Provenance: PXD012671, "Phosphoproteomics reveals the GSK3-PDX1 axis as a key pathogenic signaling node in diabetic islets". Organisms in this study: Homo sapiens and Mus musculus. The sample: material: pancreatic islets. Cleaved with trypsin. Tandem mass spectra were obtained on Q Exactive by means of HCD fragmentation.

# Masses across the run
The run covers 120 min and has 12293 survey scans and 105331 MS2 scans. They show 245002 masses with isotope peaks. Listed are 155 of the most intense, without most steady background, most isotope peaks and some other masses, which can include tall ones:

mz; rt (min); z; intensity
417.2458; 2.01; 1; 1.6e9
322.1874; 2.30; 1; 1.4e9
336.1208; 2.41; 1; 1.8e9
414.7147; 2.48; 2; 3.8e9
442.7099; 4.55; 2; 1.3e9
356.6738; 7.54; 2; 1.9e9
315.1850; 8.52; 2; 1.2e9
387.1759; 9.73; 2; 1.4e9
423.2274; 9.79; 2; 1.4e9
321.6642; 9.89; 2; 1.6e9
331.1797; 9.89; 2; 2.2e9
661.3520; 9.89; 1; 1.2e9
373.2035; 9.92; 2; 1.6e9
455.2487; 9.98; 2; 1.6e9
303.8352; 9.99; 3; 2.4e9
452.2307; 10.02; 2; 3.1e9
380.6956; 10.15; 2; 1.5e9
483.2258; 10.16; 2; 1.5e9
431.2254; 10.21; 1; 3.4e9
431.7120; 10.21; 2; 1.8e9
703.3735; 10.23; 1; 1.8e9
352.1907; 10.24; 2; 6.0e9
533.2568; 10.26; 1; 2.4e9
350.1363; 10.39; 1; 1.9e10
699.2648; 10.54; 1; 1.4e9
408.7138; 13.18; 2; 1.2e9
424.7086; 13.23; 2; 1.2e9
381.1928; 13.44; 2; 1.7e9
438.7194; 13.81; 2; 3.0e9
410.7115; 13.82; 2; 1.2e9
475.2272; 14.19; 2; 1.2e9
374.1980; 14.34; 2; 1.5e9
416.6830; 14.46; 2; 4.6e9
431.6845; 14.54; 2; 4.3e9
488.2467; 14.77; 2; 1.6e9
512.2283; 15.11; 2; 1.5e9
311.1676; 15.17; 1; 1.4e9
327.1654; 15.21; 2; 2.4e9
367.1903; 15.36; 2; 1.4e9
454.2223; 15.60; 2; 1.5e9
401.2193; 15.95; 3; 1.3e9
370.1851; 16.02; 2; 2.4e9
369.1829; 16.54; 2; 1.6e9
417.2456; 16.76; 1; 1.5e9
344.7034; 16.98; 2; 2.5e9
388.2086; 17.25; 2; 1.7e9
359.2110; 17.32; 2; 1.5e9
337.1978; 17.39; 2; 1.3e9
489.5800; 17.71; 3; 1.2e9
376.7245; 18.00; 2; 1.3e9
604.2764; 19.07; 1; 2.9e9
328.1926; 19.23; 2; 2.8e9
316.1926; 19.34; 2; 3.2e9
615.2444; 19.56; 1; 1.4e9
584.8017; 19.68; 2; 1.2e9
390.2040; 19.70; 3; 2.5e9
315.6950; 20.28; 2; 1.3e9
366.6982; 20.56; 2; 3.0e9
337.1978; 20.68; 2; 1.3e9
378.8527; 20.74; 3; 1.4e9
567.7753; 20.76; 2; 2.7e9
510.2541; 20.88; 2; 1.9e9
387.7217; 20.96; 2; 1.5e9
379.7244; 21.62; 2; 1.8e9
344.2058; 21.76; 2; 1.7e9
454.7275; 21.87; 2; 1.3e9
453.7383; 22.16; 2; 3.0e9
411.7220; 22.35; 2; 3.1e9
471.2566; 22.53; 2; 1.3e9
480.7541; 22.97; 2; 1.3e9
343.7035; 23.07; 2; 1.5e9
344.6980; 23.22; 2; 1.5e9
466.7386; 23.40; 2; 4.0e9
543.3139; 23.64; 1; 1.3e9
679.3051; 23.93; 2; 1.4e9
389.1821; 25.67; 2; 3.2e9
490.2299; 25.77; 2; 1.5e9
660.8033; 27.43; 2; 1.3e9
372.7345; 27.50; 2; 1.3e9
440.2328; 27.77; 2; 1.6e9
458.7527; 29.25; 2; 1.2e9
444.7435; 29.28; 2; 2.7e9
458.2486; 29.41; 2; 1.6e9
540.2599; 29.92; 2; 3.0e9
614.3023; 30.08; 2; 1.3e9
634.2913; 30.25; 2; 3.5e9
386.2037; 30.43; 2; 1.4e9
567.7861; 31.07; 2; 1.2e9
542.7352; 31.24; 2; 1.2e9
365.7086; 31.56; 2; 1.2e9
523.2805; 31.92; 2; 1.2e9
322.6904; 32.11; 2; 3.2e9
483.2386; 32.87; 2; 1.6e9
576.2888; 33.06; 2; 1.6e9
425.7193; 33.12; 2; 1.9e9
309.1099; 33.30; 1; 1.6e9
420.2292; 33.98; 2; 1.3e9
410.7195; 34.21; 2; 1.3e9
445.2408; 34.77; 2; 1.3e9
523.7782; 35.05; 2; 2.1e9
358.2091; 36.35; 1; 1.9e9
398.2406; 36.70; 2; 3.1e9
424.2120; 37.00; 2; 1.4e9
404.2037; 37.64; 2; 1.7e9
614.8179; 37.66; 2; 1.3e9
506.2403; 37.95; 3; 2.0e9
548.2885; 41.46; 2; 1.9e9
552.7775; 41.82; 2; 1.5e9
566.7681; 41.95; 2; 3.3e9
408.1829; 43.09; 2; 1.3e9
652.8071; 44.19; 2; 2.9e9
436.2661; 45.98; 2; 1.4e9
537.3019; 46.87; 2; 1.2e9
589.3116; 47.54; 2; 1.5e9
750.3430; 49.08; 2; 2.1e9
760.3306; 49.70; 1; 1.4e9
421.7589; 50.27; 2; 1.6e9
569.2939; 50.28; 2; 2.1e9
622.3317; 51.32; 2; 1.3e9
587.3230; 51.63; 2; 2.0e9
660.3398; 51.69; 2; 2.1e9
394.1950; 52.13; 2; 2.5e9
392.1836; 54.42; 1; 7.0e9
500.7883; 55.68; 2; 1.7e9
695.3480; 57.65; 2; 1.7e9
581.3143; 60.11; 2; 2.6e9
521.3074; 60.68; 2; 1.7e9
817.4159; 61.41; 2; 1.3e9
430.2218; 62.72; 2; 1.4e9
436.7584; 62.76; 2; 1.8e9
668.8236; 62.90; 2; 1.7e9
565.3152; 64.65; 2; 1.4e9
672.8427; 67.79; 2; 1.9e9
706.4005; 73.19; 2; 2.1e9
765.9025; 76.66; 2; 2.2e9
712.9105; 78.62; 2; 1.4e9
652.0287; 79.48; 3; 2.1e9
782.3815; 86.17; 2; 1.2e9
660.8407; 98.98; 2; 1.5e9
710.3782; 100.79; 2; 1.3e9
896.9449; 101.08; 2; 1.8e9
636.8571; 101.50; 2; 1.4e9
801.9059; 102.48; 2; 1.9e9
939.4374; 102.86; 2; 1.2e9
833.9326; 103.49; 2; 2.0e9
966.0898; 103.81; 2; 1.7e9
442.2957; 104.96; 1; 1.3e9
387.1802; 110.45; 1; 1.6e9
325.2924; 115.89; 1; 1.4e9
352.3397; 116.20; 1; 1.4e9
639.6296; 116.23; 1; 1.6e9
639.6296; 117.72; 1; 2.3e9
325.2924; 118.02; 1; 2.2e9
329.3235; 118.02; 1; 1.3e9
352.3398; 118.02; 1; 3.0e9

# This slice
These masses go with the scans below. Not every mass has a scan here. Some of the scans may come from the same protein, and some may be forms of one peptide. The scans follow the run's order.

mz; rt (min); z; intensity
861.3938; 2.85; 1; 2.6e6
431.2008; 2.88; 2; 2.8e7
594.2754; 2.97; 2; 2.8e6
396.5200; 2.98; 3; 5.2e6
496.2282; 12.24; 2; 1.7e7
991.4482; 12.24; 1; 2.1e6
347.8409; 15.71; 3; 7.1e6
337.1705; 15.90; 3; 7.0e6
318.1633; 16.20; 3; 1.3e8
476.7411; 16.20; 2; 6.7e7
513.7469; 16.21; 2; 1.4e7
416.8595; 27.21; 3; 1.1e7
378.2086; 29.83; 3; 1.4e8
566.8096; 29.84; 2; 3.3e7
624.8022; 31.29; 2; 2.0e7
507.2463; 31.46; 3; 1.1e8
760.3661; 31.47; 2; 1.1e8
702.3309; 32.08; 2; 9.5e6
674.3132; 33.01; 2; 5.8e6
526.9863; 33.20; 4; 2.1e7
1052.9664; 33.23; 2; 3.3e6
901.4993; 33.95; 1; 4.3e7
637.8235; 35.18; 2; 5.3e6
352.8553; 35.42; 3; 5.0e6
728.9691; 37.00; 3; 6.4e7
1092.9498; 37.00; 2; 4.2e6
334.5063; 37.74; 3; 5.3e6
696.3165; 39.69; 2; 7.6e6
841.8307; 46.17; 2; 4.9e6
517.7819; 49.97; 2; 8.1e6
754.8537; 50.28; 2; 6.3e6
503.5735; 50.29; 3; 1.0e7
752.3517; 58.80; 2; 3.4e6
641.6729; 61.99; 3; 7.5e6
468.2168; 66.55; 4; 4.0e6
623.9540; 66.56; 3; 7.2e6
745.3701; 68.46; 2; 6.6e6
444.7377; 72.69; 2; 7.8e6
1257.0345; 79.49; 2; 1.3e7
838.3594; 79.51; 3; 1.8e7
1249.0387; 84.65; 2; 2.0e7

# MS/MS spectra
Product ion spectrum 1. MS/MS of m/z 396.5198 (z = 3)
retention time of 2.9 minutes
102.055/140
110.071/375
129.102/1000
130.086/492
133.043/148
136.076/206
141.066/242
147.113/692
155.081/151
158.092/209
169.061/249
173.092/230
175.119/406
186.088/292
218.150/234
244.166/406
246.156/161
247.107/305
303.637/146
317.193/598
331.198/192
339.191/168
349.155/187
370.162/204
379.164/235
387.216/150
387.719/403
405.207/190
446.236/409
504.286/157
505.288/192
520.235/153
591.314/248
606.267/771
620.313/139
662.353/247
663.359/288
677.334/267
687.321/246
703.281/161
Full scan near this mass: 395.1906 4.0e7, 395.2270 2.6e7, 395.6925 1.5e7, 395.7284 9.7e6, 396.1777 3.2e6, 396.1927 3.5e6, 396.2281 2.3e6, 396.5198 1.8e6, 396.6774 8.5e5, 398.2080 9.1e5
Likeliest peptide: QYSSHHTAEK (confidence 0.60)
Source protein: Secretogranin-1 (CHGB, P05060), if the peptide is right
Fragment annotation:
ion	m/z
imm E	102.055
imm H	110.071
y1-18	129.102
y1-17	130.086
imm Y	136.076
y1	147.113
b3	379.164
y7(2+)	405.207

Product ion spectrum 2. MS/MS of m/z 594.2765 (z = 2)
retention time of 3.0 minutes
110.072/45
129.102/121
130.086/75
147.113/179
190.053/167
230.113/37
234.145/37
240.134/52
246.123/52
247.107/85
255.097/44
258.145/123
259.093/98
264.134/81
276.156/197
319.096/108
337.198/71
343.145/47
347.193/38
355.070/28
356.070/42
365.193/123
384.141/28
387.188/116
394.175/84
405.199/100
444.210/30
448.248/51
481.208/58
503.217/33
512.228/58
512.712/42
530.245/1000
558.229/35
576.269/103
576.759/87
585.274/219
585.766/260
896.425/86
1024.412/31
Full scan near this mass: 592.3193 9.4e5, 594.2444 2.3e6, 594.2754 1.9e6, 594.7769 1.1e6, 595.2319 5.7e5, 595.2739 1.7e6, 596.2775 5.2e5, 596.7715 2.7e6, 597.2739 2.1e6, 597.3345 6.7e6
Likeliest peptide: QYSSHHTAEK (confidence 0.99)
Source protein: Secretogranin-1 (CHGB, P05060)
Fragment annotation:
ion	m/z
imm H	110.072
y1-18	129.102
y1-17	130.086
y1	147.113
y2-18	258.145
a2	264.134
y2	276.156
y3	347.193
y7(2+)	405.199
b9-17(2+)	512.712
y9(2+)	530.245
precursor-18(2+)	585.274
precursor-17(2+)	585.766
y8	896.425
b9-17	1024.412

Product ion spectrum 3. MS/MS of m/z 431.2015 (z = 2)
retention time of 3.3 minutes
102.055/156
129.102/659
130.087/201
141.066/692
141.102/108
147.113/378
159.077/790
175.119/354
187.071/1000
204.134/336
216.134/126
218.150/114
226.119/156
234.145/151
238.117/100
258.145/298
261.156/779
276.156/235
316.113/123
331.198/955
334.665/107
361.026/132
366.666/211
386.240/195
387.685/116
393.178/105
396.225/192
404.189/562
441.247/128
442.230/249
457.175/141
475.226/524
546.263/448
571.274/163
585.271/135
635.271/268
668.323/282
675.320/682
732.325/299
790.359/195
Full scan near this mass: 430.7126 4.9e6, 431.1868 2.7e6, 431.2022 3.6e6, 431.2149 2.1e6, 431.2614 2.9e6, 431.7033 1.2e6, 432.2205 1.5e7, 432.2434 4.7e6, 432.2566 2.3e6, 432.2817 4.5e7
Likeliest peptide: ADSEQPSK (confidence 0.99)
Source protein: Deoxynucleoside triphosphate triphosphohydrolase SAMHD1 (SAMHD1, Q9Y3Z3)
Fragment annotation:
ion	m/z
imm E	102.055
y1-18	129.102
y1-17	130.087
y1	147.113
a2	159.077
b2	187.071
y2-18	216.134
y2	234.145
y3	331.198
y4-18	441.247
y4-17	442.230
y5-17	571.274
y7	790.359
Probably mixed in: GEEAAGGDR, 2+, precursor 431.19. Ions: y1 175.119, b3 316.113, y4 404.189, y5 475.226, y6 546.263

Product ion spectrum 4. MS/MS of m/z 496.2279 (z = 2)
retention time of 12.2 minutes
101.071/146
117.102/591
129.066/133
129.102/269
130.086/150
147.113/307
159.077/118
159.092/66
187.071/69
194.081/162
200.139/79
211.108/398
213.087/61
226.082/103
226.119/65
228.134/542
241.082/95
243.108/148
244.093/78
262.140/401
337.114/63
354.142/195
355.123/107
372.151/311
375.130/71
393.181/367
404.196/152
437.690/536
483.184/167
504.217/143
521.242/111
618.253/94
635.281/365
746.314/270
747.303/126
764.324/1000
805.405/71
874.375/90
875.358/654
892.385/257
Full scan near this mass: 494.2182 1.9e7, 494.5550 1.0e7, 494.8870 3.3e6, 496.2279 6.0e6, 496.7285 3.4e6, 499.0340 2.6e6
Likeliest peptide: VQENQMDK (confidence 0.99)
Source protein: Secretogranin-1 (CHGB, P05060)
Fragment annotation:
ion	m/z
imm Q	101.071
y1-18	129.102
y1-17	130.086
y1	147.113
a2	200.139
b2-17	211.108
internal-EN-18	226.082
b2	228.134
internal-NQ	243.108
internal-EN	244.093
y2	262.140
internal-QEN-18	354.142
internal-QEN	372.151
y3	393.181
y7-18(2+)	437.690
y4-17	504.217
y4	521.242
y5-17	618.253
y5	635.281
y6-18	746.314
y6-17	747.303
y6	764.324
y7-18	874.375
y7-17	875.358
y7	892.385

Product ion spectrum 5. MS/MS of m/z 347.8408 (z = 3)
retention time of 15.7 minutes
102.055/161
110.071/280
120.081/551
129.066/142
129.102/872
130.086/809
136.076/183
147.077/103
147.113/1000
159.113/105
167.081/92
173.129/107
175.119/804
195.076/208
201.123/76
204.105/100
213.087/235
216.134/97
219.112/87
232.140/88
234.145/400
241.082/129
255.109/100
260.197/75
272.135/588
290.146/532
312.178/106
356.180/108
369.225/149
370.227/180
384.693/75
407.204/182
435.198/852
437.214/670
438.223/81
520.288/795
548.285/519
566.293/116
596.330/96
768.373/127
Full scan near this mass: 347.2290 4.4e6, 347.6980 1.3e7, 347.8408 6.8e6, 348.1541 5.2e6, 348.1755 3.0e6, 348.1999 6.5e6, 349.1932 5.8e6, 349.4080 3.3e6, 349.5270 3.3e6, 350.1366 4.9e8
Likeliest peptide: SSVGN[Deamidated]GNLHR (confidence 0.70)
Source protein: Plakophilin-2 (PKP2, Q99959), if the peptide is right
Fragment annotation:
ion	m/z
imm H	110.071
a2	147.077
y1	175.119
y2	312.178
y6(2+)	356.180
y7(2+)	384.693
y5	596.330
y7	768.373

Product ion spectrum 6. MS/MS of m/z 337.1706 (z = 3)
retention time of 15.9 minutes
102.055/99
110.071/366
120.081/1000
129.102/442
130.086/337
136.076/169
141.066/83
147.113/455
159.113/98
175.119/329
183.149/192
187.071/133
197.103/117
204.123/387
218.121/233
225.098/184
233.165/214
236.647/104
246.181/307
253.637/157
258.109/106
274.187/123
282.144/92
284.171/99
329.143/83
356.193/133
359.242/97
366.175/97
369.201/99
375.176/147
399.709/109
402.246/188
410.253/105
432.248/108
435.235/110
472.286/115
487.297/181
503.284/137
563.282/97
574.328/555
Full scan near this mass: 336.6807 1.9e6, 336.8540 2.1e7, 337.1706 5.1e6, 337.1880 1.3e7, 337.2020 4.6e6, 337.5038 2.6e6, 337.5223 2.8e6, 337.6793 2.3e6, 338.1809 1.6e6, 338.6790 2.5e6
Likeliest peptide: FLGEGHH[Carbamidomethyl]R (confidence 0.70)
Source protein: Secretogranin-1 (CHGB, P05060), if the peptide is right
Fragment annotation:
ion	m/z
imm E	102.055
imm H	110.071
imm F	120.081
y1	175.119
a2	233.165
y3(2+)	253.637
y4(2+)	282.144
y6-18(2+)	366.175
y2	369.201
y6(2+)	375.176
y4	563.282

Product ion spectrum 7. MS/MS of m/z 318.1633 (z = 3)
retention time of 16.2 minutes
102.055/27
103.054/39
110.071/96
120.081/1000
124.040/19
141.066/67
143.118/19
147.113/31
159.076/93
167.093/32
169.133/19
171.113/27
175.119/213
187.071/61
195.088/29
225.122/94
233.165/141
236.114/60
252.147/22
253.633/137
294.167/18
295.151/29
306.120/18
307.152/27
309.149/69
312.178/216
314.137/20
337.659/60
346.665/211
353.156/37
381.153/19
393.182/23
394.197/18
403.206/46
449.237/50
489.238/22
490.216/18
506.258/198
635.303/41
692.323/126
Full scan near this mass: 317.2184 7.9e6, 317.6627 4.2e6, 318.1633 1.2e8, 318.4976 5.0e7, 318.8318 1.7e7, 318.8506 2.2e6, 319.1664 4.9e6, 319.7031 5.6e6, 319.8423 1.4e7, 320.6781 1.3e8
Likeliest peptide: FLGEGHHR (confidence 0.99)
Source protein: Secretogranin-1 (CHGB, P05060)
Fragment annotation:
ion	m/z
imm E	102.055
imm H	110.071
imm F	120.081
internal-LG-28	143.118
internal-GE-28	159.076
internal-GH-28	167.093
internal-LG	171.113
y1	175.119
internal-GE	187.071
internal-GH	195.088
y3(2+)	225.122
a2	233.165
y4(2+)	253.633
y2-18	294.167
y2-17	295.151
y5-18(2+)	309.149
y2	312.178
y6-18(2+)	337.659
y6(2+)	346.665
internal-GEGH	381.153
y7(2+)	403.206
y3	449.237
y4	506.258
y5	635.303
y6	692.323

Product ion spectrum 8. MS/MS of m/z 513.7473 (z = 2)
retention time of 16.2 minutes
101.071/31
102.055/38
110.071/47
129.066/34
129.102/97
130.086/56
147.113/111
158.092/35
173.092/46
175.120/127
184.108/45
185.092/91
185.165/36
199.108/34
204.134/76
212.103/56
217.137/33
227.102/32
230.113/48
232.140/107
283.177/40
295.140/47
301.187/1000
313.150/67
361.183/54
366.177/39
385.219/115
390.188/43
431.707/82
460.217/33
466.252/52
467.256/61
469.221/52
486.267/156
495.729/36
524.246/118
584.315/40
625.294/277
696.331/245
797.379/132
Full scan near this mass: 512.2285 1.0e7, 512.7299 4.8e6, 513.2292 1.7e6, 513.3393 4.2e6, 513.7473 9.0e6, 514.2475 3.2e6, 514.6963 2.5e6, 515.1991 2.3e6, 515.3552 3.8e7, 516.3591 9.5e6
Likeliest peptide: AGTTATYEGR (confidence 0.99)
Source protein: Plakophilin-2 (PKP2, Q99959)
Fragment annotation:
ion	m/z
a2	101.071
imm E	102.055
b2	129.066
y1-17	158.092
y1	175.120
b3-18	212.103
b3	230.113
y2	232.140
y5(2+)	313.150
y3	361.183
y7-18(2+)	390.188
y9-18(2+)	469.221
y4	524.246
y5	625.294
y6	696.331
y7	797.379

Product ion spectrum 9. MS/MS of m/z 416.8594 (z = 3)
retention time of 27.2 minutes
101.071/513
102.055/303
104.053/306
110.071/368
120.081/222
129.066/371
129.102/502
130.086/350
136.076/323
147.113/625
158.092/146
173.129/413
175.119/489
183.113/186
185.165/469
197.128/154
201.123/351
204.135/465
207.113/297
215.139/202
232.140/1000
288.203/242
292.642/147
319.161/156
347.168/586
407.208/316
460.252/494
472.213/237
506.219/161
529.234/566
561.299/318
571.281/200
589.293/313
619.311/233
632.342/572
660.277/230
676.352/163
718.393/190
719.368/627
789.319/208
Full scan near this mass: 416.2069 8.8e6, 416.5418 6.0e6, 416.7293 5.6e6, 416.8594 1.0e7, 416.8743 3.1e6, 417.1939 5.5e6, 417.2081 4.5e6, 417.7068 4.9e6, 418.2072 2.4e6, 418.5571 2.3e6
Likeliest peptide: ERAN[Deamidated]GMELDGR (confidence 0.95)
Source protein: Transformer-2 protein homolog beta (TRA2B, P62995) (or a close relative)
Fragment annotation:
ion	m/z
a1	102.055
imm M	104.053
y1-17	158.092
y1	175.119
y2	232.140
y3	347.168
y4	460.252
b4	472.213
b5	529.234
y5-18	571.281
y5	589.293
b6	660.277
b7	789.319

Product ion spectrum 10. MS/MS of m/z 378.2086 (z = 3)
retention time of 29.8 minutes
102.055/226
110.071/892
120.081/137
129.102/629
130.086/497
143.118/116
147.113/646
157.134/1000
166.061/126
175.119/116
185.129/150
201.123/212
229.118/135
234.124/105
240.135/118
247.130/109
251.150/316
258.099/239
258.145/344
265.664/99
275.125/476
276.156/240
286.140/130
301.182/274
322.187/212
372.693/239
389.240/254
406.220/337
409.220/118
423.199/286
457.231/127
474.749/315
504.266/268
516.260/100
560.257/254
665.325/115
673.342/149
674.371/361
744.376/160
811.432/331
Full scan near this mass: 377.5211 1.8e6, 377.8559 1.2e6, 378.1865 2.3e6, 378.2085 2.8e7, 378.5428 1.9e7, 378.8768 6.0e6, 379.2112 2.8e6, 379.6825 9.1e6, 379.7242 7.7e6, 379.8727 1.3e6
Likeliest peptide: ALHHGIDLEK (confidence 0.99)
Source protein: Aspartate--tRNA ligase, cytoplasmic (DARS1, P14868)
Fragment annotation:
ion	m/z
imm E	102.055
imm H	110.071
y1-18	129.102
y1-17	130.086
y1	147.113
a2	157.134
b2	185.129
internal-ID-28	201.123
internal-ID	229.118
internal-HH-28	247.130
internal-LH	251.150
y2-18	258.145
internal-HH	275.125
y2	276.156
internal-GID	286.140
b3	322.187
b7(2+)	372.693
y3	389.240
y7(2+)	406.220
internal-HGID	423.199
y8(2+)	474.749
y4	504.266
y6	674.371
b7	744.376
y7	811.432

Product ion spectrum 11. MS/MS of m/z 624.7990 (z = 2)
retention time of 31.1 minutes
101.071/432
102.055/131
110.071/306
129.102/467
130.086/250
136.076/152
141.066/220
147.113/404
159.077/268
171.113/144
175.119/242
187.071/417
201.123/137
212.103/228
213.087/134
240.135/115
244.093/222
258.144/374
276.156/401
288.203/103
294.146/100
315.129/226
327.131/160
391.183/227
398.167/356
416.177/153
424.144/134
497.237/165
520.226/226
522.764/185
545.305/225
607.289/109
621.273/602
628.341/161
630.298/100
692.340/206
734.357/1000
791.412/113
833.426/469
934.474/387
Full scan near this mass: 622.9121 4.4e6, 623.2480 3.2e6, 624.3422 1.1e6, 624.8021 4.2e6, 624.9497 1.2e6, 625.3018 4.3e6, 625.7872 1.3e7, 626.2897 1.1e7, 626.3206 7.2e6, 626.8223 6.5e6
Likeliest peptide: ADQTVLTEDEK (confidence 0.99)
Source protein: Secretogranin-1 (CHGB, P05060)
Fragment annotation:
ion	m/z
imm Q	101.071
imm E	102.055
y1-18	129.102
y1-17	130.086
y1	147.113
a2	159.077
b2	187.071
internal-TV	201.123
internal-DQ	244.093
y2-18	258.144
y2	276.156
b3	315.129
y3	391.183
b4-18	398.167
b4	416.177
b5-18	497.237
y4	520.226
y9-18(2+)	522.764
y5	621.273
y6	734.357
y7	833.426
y8	934.474

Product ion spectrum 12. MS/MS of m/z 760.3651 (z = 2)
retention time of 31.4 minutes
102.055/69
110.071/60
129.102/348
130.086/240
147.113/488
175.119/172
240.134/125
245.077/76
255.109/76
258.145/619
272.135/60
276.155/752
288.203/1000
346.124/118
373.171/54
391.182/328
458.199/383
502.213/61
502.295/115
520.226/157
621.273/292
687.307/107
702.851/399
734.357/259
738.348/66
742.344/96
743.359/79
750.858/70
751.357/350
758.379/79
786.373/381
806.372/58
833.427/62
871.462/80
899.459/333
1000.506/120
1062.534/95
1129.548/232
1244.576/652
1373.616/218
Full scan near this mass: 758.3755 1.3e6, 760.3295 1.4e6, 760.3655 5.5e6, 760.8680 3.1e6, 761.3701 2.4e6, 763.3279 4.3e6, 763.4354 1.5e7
Compared with scan 11, this peptide measures about 271.13 Da heavier. Shared peaks include that scan's y1, y2, y3, y4, y5, y6 and y7. Shifted by that mass: scan 11's b2 to 458.199 (b4 here), b4 to 687.307 (b6 here).
Likeliest peptide: DRADQTVLTEDEK (confidence 0.99)
Source protein: Secretogranin-1 (CHGB, P05060)
Fragment annotation:
ion	m/z
imm E	102.055
y1-18	129.102
y1-17	130.086
y1	147.113
internal-ED	245.077
b2-17	255.109
y2-18	258.145
b2	272.135
y2	276.155
internal-TED	346.124
y3-18	373.171
y3	391.182
b4	458.199
y4-18	502.213
y4	520.226
y5	621.273
b6	687.307
y12(2+)	702.851
y6	734.357
precursor-18(2+)	751.357
a7	758.379
b7	786.373
y7	833.427
a8	871.462
b8	899.459
b9	1000.506
y9	1062.534
b10	1129.548
b11	1244.576
b12	1373.616

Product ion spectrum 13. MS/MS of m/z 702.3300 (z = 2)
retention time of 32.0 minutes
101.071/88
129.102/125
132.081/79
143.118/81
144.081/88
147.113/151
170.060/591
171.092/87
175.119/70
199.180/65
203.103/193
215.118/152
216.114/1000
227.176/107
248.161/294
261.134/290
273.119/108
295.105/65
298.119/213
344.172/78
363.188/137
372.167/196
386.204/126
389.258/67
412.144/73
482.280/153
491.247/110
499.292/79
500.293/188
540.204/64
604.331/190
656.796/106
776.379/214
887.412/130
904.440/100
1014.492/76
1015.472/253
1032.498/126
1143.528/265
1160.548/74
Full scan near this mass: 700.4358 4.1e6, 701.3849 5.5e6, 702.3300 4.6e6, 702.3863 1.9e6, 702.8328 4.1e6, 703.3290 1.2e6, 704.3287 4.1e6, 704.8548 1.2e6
Likeliest peptide: [Carbamidomethyl]-WQQQGDLQDTK (confidence 0.85)
Source protein: Secretogranin-1 (CHGB, P05060)
Fragment annotation:
ion	m/z
imm Q	101.071
y1-18	129.102
y1	147.113
a1	216.114
y2	248.161
a2	344.172
y3	363.188
b2	372.167
y4	491.247
y5	604.331
y7	776.379
y8-17	887.412
y8	904.440
y9-18	1014.492
y9-17	1015.472
y9	1032.498
y10-17	1143.528
y10	1160.548

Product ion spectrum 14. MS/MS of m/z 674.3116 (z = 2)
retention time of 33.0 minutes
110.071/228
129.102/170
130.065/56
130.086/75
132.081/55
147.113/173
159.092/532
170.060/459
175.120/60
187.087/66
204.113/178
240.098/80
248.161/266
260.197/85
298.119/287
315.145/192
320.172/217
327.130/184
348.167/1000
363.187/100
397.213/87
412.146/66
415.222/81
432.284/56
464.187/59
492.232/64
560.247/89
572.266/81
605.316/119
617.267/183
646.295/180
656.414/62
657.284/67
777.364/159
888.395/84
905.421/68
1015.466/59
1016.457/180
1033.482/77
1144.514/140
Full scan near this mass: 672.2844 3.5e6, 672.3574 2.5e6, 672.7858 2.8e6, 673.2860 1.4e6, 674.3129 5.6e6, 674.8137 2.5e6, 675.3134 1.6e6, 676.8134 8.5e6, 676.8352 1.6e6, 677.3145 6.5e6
Against scan 13, the neutral mass is about 56.04 Da lighter. Shared peaks include scan 13's y1, y2 and y3.
Likeliest peptide: WQQQGDLQ[Deamidated]DTK (confidence 0.99)
Source protein: Secretogranin-1 (CHGB, P05060)
Fragment annotation:
ion	m/z
y1-18	129.102
y1-17	130.086
y1	147.113
imm W	159.092
y2	248.161
b2-17	298.119
b2	315.145
y3	363.187
y4	492.232
y10-18(2+)	572.266
y5	605.316
y7	777.364
y8-17	888.395
y8	905.421
y9-18	1015.466
y9-17	1016.457
y9	1033.482
y10-17	1144.514

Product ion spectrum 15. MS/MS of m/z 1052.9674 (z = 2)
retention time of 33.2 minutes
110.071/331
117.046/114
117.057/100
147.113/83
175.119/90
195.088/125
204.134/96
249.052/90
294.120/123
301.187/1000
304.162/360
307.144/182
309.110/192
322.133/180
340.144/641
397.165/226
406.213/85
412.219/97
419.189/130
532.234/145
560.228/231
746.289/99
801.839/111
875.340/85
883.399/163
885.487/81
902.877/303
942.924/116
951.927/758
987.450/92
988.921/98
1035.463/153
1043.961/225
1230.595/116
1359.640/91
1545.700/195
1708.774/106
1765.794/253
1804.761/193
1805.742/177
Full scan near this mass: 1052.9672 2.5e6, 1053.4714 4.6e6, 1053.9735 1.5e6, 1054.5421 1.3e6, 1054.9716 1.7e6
Likeliest peptide: MAHGYGEESEEERGLEPGK (confidence 0.99)
Source protein: Secretogranin-1 (CHGB, P05060)
Fragment annotation:
ion	m/z
imm H	110.071
y1	147.113
internal-HG	195.088
y2	204.134
y3	301.187
b3-18	322.133
b3	340.144
b4	397.165
y4-18	412.219
a5	532.234
b5	560.228
b7	746.289
b8	875.340
y16(2+)	883.399
y8	885.487
b16(2+)	902.877
y17-18(2+)	942.924
y17(2+)	951.927
y18(2+)	987.450
precursor-18(2+)	1043.961
y11	1230.595
y12	1359.640
y14	1545.700
y15	1708.774
y16	1765.794
b16	1804.761

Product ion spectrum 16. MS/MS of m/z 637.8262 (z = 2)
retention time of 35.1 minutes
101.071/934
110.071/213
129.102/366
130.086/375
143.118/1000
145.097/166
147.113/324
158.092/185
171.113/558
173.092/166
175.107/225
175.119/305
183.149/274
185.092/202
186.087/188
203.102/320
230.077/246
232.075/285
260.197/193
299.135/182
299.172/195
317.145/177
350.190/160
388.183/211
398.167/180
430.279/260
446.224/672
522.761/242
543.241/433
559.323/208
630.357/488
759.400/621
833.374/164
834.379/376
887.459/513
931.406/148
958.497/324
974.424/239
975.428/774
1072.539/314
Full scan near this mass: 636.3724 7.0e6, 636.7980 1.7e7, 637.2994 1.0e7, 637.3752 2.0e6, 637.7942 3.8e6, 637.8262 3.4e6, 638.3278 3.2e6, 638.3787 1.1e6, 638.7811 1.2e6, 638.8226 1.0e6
Likeliest peptide: TTNAQEAEAAIR (confidence 0.90)
Source protein: Synaptojanin-2 (SYNJ2, O15056)
Fragment annotation:
ion	m/z
imm Q	101.071
y1-17	158.092
a2	175.107
y1	175.119
b2-18	185.092
b2	203.102
b3-18	299.135
b3	317.145
b4	388.183
y4	430.279
y5	559.323
y6	630.357
y7	759.400
y8	887.459
y9	958.497
y10	1072.539

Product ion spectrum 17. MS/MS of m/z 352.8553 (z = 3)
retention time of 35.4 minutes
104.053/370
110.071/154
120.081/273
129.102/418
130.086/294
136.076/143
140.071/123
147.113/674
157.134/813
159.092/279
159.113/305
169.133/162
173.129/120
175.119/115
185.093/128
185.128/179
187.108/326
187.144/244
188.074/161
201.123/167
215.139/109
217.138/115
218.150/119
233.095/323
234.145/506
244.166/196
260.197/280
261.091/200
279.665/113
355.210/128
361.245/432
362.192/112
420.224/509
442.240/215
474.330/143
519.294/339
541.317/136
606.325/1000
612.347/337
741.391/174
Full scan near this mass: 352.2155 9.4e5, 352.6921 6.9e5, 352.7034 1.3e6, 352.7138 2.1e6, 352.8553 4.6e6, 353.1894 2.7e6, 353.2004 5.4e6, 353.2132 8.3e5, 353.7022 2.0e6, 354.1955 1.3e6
Likeliest peptide: ALMEAVSHAK (confidence 0.99)
Source protein: Brefeldin A-inhibited guanine nucleotide-exchange protein 2 (ARFGEF2, Q9Y6D5)
Fragment annotation:
ion	m/z
imm M	104.053
imm H	110.071
y1-18	129.102
y1-17	130.086
y1	147.113
a2	157.134
b2	185.128
y2-17	201.123
y2	218.150
y3	355.210
y7-18(2+)	362.192
y4	442.240
y6	612.347
y7	741.391

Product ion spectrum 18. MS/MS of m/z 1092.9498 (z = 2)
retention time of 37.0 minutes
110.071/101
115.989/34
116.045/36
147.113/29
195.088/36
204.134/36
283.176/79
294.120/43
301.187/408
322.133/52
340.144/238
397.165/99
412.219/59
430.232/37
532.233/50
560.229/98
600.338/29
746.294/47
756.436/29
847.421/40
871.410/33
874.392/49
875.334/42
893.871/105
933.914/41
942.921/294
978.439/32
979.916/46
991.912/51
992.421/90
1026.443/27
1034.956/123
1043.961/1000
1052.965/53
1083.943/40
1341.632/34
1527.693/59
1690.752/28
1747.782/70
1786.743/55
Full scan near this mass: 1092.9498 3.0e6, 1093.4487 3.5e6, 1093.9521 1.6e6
Compared with scan 15, this peptide measures about 79.96 Da heavier. The peaks in common include scan 15's b3, b4, b5, b7, b8, y1, y2 and y3. Moved by the same mass, divided by the ion's charge: that scan's y17(2+) to 991.912.
Likeliest peptide: MAHGYGEES[Phospho]EEERGLEPGK (confidence 0.90)
Source protein: Secretogranin-1 (CHGB, P05060)
Fragment annotation:
ion	m/z
imm H	110.071
y1	147.113
internal-HG	195.088
y2	204.134
y3-18	283.176
y3	301.187
b3-18	322.133
b3	340.144
b4	397.165
y4-18	412.219
y4	430.232
a5	532.233
b5	560.229
y6	600.338
b7	746.294
y7	756.436
y16-98(2+)	874.392
b8	875.334
b16-98(2+)	893.871
y17-98(2+)	942.921
y18-98(2+)	978.439
y17(2+)	991.912
y17(2+) isotope	992.421
precursor-98(2+)	1043.961
precursor-18(2+)	1083.943
y12-98	1341.632
y14-98	1527.693
y15-98	1690.752
y16-98	1747.782
b16-98	1786.743

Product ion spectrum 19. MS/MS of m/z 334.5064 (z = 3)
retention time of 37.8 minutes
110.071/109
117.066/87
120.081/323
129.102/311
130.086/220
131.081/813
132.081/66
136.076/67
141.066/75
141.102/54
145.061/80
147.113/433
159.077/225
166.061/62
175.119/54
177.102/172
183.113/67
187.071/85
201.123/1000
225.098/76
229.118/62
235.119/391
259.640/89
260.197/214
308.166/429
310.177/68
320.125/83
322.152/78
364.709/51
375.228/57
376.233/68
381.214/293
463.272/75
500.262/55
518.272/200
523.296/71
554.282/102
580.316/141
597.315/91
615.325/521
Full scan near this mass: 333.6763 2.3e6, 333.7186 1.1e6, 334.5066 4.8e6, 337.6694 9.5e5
Likeliest peptide: SADLPHSFK (confidence 0.99)
Source protein: FYVE, RhoGEF and PH domain-containing protein 4 (FGD4, Q96M96)
Fragment annotation:
ion	m/z
imm H	110.071
imm F	120.081
y1-18	129.102
y1-17	130.086
a2	131.081
b2-18	141.066
y1	147.113
b2	159.077
internal-AD	187.071
internal-DL-28	201.123
internal-HS	225.098
internal-DL	229.118
internal-PH	235.119
y4(2+)	259.640
y5(2+)	308.166
internal-PHS	322.152
y6(2+)	364.709
y3	381.214
y4-18	500.262
y4	518.272
y5-18	597.315
y5	615.325

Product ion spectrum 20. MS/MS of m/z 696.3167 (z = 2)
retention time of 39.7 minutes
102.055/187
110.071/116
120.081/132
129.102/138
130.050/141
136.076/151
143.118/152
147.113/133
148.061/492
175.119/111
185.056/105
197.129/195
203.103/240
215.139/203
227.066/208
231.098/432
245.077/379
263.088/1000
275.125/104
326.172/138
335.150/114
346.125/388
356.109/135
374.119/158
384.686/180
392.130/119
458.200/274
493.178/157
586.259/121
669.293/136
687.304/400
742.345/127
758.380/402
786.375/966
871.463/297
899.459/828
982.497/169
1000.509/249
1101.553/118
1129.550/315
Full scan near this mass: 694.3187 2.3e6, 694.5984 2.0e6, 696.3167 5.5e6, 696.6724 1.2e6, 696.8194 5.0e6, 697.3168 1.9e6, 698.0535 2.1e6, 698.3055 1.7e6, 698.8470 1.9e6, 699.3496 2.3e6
Relative to scan 12, this peptide measures about 128.10 Da lighter. Recurring here: scan 12's b4, b6, b7, b8, b9 and b10. Shifted by that mass: that scan's y2 to 148.061 (y1 here), y3 to 263.088 (y2 here), y4 to 392.130 (y3 here), y5 to 493.178 (y4 here).
Likeliest peptide: DRADQTVLTEDE (confidence 0.99)
Source protein: Secretogranin-1 (CHGB, P05060)
Fragment annotation:
ion	m/z
imm E	102.055
y1-18	130.050
y1	148.061
internal-LT-18	197.129
internal-TE-28	203.103
internal-LT	215.139
internal-TE	231.098
y2-18	245.077
y2	263.088
b6-18(2+)	335.150
internal-TED	346.125
y3-18	374.119
b7-18(2+)	384.686
y3	392.130
b4	458.200
y4	493.178
b5	586.259
b6-18	669.293
b6	687.304
a7	758.380
b7	786.375
a8	871.463
b8	899.459
b9-18	982.497
b9	1000.509
a10	1101.553
b10	1129.550

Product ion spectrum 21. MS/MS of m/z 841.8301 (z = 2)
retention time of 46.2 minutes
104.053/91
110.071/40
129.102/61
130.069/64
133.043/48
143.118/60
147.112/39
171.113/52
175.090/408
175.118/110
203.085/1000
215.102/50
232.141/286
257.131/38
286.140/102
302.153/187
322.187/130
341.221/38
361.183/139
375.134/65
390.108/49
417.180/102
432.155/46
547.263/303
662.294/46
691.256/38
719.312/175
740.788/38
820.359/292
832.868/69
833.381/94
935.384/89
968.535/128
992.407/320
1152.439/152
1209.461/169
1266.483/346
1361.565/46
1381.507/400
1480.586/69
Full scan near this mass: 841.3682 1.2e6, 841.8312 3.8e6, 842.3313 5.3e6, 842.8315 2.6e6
Likeliest peptide: MAVDGGC[Carbamidomethyl]GDTGDWEGR (confidence 0.99)
Source protein: NEDD8-activating enzyme E1 catalytic subunit (UBA3, Q8TBC4)
Fragment annotation:
ion	m/z
imm M	104.053
imm C(cam)	133.043
internal-AV-28	143.118
internal-AV	171.113
a2	175.090
y1	175.118
b2	203.085
internal-VD	215.102
y2	232.141
internal-AVD	286.140
b3	302.153
y3	361.183
internal-DGGC[Carbamidomethyl]	390.108
b4	417.180
y4	547.263
y5	662.294
b7	691.256
y6	719.312
y14(2+)	740.788
y7	820.359
y8	935.384
y9	992.407
y10	1152.439
y11	1209.461
y12	1266.483
y13	1381.507
y14	1480.586

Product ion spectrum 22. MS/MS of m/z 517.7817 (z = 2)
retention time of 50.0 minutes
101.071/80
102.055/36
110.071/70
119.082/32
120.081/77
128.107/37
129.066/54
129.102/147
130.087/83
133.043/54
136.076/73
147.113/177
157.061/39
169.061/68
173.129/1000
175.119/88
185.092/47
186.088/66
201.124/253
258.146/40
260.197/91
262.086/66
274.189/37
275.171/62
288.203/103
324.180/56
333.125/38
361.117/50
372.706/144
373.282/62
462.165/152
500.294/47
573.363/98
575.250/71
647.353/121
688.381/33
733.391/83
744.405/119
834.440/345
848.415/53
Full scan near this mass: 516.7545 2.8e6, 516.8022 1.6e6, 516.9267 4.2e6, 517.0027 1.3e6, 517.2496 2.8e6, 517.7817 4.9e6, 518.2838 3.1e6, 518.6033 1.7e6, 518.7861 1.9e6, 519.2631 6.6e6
Likeliest peptide: TVTC[Carbamidomethyl]AEILK (confidence 0.99)
Source protein: Ribonuclease P protein subunit p25 (RPP25, Q9BUL9)
Fragment annotation:
ion	m/z
imm E	102.055
y1-18	129.102
y1-17	130.087
imm C(cam)	133.043
y1	147.113
a2	173.129
b2	201.124
y2	260.197
internal-TC[Carbamidomethyl]	262.086
internal-TC[Carbamidomethyl]A	333.125
internal-C[Carbamidomethyl]AE	361.117
y3	373.282
internal-TC[Carbamidomethyl]AE	462.165
y5	573.363
y6	733.391
y7	834.440

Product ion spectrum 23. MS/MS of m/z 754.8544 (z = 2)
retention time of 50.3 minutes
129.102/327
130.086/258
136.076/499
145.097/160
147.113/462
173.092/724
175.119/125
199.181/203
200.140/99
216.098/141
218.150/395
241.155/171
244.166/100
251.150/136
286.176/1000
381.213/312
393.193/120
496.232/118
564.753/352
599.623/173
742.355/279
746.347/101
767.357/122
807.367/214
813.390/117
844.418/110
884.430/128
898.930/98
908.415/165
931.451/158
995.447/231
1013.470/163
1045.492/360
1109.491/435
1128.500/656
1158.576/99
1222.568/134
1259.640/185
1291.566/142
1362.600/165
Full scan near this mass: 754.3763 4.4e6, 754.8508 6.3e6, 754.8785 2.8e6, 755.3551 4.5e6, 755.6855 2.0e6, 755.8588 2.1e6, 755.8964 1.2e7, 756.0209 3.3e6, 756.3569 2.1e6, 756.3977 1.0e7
Likeliest peptide: PREIMDAAEDYAK (confidence 0.99)
Source protein: Aspartate--tRNA ligase, cytoplasmic (DARS1, P14868)
Fragment annotation:
ion	m/z
y1-18	129.102
y1-17	130.086
imm Y	136.076
y1	147.113
y2-18	200.140
y2	218.150
y3	381.213
b10(2+)	564.753
b6	742.355
precursor-17(2+)	746.347
y7	767.357
b7	813.390
b8	884.430
b9	1013.470
y10-17	1109.491
b10	1128.500
b11	1291.566
b12	1362.600

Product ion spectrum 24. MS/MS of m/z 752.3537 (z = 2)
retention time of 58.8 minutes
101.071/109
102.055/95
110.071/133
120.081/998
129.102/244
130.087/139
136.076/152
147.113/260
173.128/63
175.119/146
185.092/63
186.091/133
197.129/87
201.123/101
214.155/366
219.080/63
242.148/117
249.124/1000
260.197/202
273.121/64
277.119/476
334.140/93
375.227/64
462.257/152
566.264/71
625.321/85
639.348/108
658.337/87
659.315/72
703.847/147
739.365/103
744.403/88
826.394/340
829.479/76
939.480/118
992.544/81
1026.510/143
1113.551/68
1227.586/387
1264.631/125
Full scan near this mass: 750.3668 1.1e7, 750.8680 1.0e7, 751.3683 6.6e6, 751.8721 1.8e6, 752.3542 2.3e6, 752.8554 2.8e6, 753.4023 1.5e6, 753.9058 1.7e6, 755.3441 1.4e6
Likeliest peptide: FEGGSSLSNYSDLK (confidence 0.99)
Source protein: FYVE, RhoGEF and PH domain-containing protein 4 (FGD4, Q96M96)
Fragment annotation:
ion	m/z
imm E	102.055
imm F	120.081
y1-18	129.102
y1-17	130.087
imm Y	136.076
y1	147.113
internal-SL-28	173.128
internal-SL	201.123
a2	249.124
y2	260.197
b2	277.119
b3	334.140
y3	375.227
y4	462.257
y5	625.321
y6	739.365
y7	826.394
y8	939.480
y9	1026.510
y10	1113.551
y12	1227.586

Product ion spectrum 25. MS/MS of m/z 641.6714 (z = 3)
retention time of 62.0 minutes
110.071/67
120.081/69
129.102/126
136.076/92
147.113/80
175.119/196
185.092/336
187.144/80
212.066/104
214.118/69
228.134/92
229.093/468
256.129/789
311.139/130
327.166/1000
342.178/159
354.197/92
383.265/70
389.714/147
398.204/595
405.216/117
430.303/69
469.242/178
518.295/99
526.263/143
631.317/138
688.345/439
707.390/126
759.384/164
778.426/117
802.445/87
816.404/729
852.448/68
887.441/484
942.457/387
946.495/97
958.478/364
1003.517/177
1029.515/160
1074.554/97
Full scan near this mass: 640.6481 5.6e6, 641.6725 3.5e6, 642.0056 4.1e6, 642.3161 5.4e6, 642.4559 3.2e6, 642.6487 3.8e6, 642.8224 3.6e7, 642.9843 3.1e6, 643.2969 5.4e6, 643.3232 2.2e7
Likeliest peptide: AHLTVGQAAAGGSGNLLTER (confidence 0.90)
Source protein: Plakophilin-2 (PKP2, Q99959)
Fragment annotation:
ion	m/z
imm H	110.071
y1	175.119
b7(2+)	354.197
b8(2+)	389.714
y3	405.216
y4	518.295
b7	707.390
b8	778.426
y7	802.445
y9	946.495
y10	1003.517
y11	1074.554

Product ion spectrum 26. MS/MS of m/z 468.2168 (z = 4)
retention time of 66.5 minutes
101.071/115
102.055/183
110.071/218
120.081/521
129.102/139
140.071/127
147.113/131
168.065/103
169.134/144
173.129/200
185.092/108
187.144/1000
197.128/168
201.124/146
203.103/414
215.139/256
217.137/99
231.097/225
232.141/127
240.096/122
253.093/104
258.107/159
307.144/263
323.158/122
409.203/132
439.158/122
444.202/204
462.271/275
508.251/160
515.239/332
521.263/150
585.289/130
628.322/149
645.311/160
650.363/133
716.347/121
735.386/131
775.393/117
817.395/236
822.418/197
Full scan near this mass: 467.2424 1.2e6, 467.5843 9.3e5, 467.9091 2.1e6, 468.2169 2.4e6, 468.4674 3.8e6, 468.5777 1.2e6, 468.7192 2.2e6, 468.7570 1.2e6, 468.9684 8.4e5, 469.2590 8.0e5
Likeliest peptide: TEGEHDPVTEFIAHC[Carbamidomethyl]K (confidence 0.90)
Source protein: Negative elongation factor C/D (NELFCD, Q8IXH7)
Fragment annotation:
ion	m/z
imm E	102.055
imm H	110.071
imm F	120.081
y1-18	129.102
y1	147.113
a2	203.103
b2	231.097
y2	307.144
internal-GEHD	439.158
y3	444.202
y4	515.239
y5	628.322
y6	775.393

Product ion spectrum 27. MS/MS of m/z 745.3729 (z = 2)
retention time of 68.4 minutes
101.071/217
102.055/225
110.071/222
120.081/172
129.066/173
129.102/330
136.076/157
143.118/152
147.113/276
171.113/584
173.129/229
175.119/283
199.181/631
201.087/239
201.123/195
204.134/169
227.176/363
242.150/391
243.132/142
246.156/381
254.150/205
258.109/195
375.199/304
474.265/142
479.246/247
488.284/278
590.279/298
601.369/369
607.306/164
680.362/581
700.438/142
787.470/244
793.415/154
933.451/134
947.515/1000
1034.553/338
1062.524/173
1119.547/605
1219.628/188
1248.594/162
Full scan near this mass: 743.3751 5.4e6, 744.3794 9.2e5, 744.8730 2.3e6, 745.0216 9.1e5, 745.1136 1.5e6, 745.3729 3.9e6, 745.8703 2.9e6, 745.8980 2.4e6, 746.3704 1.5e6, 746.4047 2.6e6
Likeliest peptide: LGAEGDC[Carbamidomethyl]SVLLEAR (confidence 0.99)
Source protein: Synaptojanin-2 (SYNJ2, O15056)
Fragment annotation:
ion	m/z
internal-GA-28	101.071
imm E	102.055
internal-GA	129.066
a2	143.118
b2	171.113
y1	175.119
internal-LL-28	199.181
internal-AE	201.087
internal-LL	227.176
b3	242.150
internal-LE	243.132
y2	246.156
internal-GAE	258.109
y3	375.199
y4	488.284
y5	601.369
y6	700.438
y7	787.470
y9	1062.524
y10	1119.547
y11	1248.594

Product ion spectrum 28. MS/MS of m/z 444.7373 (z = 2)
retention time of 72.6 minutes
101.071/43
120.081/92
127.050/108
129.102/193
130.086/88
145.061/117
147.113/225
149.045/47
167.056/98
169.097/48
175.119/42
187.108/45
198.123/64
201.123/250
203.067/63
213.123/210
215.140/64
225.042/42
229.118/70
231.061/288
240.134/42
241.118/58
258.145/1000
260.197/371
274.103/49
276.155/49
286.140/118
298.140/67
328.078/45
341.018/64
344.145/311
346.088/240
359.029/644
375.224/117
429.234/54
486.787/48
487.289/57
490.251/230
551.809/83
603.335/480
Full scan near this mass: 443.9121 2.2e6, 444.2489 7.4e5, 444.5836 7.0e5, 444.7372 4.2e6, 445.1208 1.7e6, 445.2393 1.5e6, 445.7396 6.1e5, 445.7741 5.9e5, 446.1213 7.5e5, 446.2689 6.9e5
Likeliest peptide: AVDIDVEK (confidence 0.98)
Source protein: Phosphatidylinositol 4-phosphate 3-kinase C2 domain-containing subunit alpha (Pik3c2a, Q61194, Mus musculus)
Fragment annotation:
ion	m/z
y1-18	129.102
y1-17	130.086
y1	147.113
a3	258.145
y2	276.155
b3	286.140
internal-DID	344.145
y3	375.224
y4	490.251
y5	603.335

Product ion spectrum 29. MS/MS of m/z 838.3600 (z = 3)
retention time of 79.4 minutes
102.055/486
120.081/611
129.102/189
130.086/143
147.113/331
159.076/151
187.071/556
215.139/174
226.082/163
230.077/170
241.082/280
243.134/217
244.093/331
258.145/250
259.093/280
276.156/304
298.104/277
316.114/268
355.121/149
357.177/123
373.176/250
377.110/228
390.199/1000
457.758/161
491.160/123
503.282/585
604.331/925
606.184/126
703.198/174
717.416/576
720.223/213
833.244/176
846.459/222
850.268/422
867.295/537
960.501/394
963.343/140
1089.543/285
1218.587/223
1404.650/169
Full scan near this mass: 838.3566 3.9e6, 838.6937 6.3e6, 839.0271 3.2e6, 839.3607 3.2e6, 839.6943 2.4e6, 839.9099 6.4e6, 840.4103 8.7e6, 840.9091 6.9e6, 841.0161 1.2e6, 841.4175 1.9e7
Likeliest peptide: DNM[Oxidation]NDNFLEGEEENELTLNEK (confidence 0.99)
Source protein: Secretogranin-1 (CHGB, P05060)
Fragment annotation:
ion	m/z
imm E	102.055
imm F	120.081
y1-18	129.102
y1-17	130.086
y1	147.113
internal-EG-28	159.076
internal-EG	187.071
internal-LT	215.139
internal-EN-18	226.082
b2	230.077
internal-EE-18	241.082
internal-LE	243.134
internal-EN	244.093
y2-18	258.145
internal-EE	259.093
y2	276.156
internal-EGE-18	298.104
internal-EGE	316.114
internal-NEL	357.177
y3-17	373.176
b3	377.110
y3	390.199
b4	491.160
y4	503.282
y5	604.331
b5	606.184
b6-17	703.198
y6	717.416
b6	720.223
y7	846.459
b7-17	850.268
b7	867.295
y8	960.501
y9	1089.543
y10	1218.587
y12	1404.650

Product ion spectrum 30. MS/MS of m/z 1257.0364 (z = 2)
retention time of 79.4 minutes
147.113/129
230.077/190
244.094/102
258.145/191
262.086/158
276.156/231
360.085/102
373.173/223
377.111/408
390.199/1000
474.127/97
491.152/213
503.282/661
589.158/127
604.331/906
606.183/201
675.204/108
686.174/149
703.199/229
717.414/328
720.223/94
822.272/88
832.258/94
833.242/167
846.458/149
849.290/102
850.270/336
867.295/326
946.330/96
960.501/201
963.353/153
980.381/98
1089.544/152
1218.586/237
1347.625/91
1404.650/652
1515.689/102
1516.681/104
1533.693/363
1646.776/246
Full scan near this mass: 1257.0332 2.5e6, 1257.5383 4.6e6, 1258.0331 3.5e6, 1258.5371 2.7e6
The same neutral mass as scan 29, in a different charge state and at about the same time. The peaks in common include that scan's y4, y5, y6, y7, y8, y9, y10 and y12.
Likeliest peptide: DNM[Oxidation]NDNFLEGEEENELTLNEK (confidence 0.99)
Source protein: Secretogranin-1 (CHGB, P05060)
Fragment annotation:
ion	m/z
y1	147.113
b2	230.077
internal-EN	244.094
y2-18	258.145
internal-NM[Oxidation]	262.086
y2	276.156
b3-17	360.085
y3-17	373.173
b3	377.111
y3	390.199
b4-17	474.127
b4	491.152
y4	503.282
b5-17	589.158
y5	604.331
b5	606.183
b6-17	703.199
y6	717.414
b6	720.223
y7	846.458
b7-18	849.290
b7-17	850.270
b7	867.295
y8	960.501
b8-17	963.353
b8	980.381
y9	1089.544
y10	1218.586
y11	1347.625
y12	1404.650
y13-18	1515.689
y13-18 isotope	1516.681
y13	1533.693
y14	1646.776

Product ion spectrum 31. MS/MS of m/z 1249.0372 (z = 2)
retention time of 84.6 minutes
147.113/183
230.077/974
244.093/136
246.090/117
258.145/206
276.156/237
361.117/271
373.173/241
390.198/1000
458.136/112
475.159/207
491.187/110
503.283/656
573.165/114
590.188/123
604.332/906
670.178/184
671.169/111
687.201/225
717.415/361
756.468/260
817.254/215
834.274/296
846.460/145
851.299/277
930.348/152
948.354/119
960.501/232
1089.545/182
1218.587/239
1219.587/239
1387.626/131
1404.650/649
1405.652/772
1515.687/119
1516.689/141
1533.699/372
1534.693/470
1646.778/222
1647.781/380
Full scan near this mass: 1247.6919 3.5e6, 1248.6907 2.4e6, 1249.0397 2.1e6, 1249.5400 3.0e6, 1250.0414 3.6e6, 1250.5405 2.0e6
Relative to scan 29, this peptide measures about 16.00 Da lighter. Recurring here: scan 29's y4, y5, y6, y7, y8, y9, y10 and y12. Moved by the same mass: that scan's b3 to 361.117, b4 to 475.159, b5 to 590.188, b7 to 851.299.
Likeliest peptide: DNMNDNFLEGEEENELTLNEK (confidence 0.99)
Source protein: Secretogranin-1 (CHGB, P05060)
Fragment annotation:
ion	m/z
y1	147.113
b2	230.077
internal-EN	244.093
internal-NM	246.090
y2-18	258.145
y2	276.156
b3	361.117
y3-17	373.173
y3	390.198
b4-17	458.136
b4	475.159
internal-NDNF	491.187
y4	503.283
b5-17	573.165
b5	590.188
y5	604.332
b6-17	687.201
y6	717.415
b7-17	834.274
y7	846.460
b7	851.299
y8	960.501
y9	1089.545
y10	1218.587
y10 isotope	1219.587
y12-17	1387.626
y12	1404.650
y12 isotope	1405.652
y13-18	1515.687
y13-18 isotope	1516.689
y13	1533.699
y13 isotope	1534.693
y14	1646.778
y14 isotope	1647.781

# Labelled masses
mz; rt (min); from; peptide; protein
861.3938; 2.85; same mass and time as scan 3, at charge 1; ADSEQPSK; SAMHD1
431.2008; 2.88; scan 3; ADSEQPSK; SAMHD1
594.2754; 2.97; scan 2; QYSSHHTAEK; CHGB
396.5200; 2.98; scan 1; QYSSHHTAEK (uncertain); CHGB, if the peptide is right
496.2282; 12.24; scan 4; VQENQMDK; CHGB
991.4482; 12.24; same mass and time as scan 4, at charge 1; VQENQMDK; CHGB
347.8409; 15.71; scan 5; SSVGN[Deamidated]GNLHR (uncertain); PKP2, if the peptide is right
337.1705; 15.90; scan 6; FLGEGHH[Carbamidomethyl]R (uncertain); CHGB, if the peptide is right
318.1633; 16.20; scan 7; FLGEGHHR; CHGB
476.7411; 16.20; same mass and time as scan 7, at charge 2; FLGEGHHR; CHGB
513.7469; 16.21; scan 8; AGTTATYEGR; PKP2
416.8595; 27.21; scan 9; ERAN[Deamidated]GMELDGR; TRA2B (or a close relative)
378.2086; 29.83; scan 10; ALHHGIDLEK; DARS1
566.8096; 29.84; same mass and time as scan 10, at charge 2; ALHHGIDLEK; DARS1
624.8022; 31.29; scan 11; ADQTVLTEDEK; CHGB
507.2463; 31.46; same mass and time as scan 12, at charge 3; DRADQTVLTEDEK; CHGB
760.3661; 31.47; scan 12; DRADQTVLTEDEK; CHGB
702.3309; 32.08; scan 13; [Carbamidomethyl]-WQQQGDLQDTK; CHGB
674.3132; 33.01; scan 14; WQQQGDLQ[Deamidated]DTK; CHGB
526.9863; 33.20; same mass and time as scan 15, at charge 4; MAHGYGEESEEERGLEPGK; CHGB
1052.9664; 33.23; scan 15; MAHGYGEESEEERGLEPGK; CHGB
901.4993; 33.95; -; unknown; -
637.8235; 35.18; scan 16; TTNAQEAEAAIR; SYNJ2
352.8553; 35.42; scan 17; ALMEAVSHAK; ARFGEF2
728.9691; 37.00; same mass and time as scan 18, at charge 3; MAHGYGEES[Phospho]EEERGLEPGK; CHGB
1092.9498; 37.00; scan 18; MAHGYGEES[Phospho]EEERGLEPGK; CHGB
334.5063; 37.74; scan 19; SADLPHSFK; FGD4
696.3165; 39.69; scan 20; DRADQTVLTEDE; CHGB
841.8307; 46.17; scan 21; MAVDGGC[Carbamidomethyl]GDTGDWEGR; UBA3
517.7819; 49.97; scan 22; TVTC[Carbamidomethyl]AEILK; RPP25
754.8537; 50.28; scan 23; PREIMDAAEDYAK; DARS1
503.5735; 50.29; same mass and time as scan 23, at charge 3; PREIMDAAEDYAK; DARS1
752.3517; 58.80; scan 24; FEGGSSLSNYSDLK; FGD4
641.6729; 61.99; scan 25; AHLTVGQAAAGGSGNLLTER; PKP2
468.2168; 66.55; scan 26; TEGEHDPVTEFIAHC[Carbamidomethyl]K; NELFCD
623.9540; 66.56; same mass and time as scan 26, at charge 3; TEGEHDPVTEFIAHC[Carbamidomethyl]K; NELFCD
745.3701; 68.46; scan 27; LGAEGDC[Carbamidomethyl]SVLLEAR; SYNJ2
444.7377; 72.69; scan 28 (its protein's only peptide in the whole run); AVDIDVEK; Pik3c2a (rests on one peptide)
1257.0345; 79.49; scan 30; DNM[Oxidation]NDNFLEGEEENELTLNEK; CHGB
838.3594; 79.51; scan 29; DNM[Oxidation]NDNFLEGEEENELTLNEK; CHGB
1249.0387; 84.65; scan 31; DNMNDNFLEGEEENELTLNEK; CHGB

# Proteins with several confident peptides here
- Scans 2, 4, 7, 11, 12, 13, 14, 15, 18, 20, 29, 30 and 31: 9 peptides of Secretogranin-1 (CHGB, P05060). These scans cover residues 397-415, 440-455, 483-493, 505-514, 540-560 and 641-653 of its 677 residues. Scans 1 and 6 may belong here too.
- Scans 8 and 25: 2 peptides of Plakophilin-2 (PKP2, Q99959). These scans cover residues 113-122 and 317-336 of its 881 residues. Scan 5 may belong here too.
- Scans 10 and 23: 2 peptides of Aspartate--tRNA ligase, cytoplasmic (DARS1, P14868). These scans cover residues 14-26 and 442-451 of its 501 residues.
- Scans 16 and 27: 2 peptides of Synaptojanin-2 (SYNJ2, O15056). These scans cover residues 13-26 and 1170-1181 of its 1496 residues.
- Scans 19 and 24: 2 peptides of FYVE, RhoGEF and PH domain-containing protein 4 (FGD4, Q96M96). These scans cover residues 27-40 and 702-710 of its 766 residues.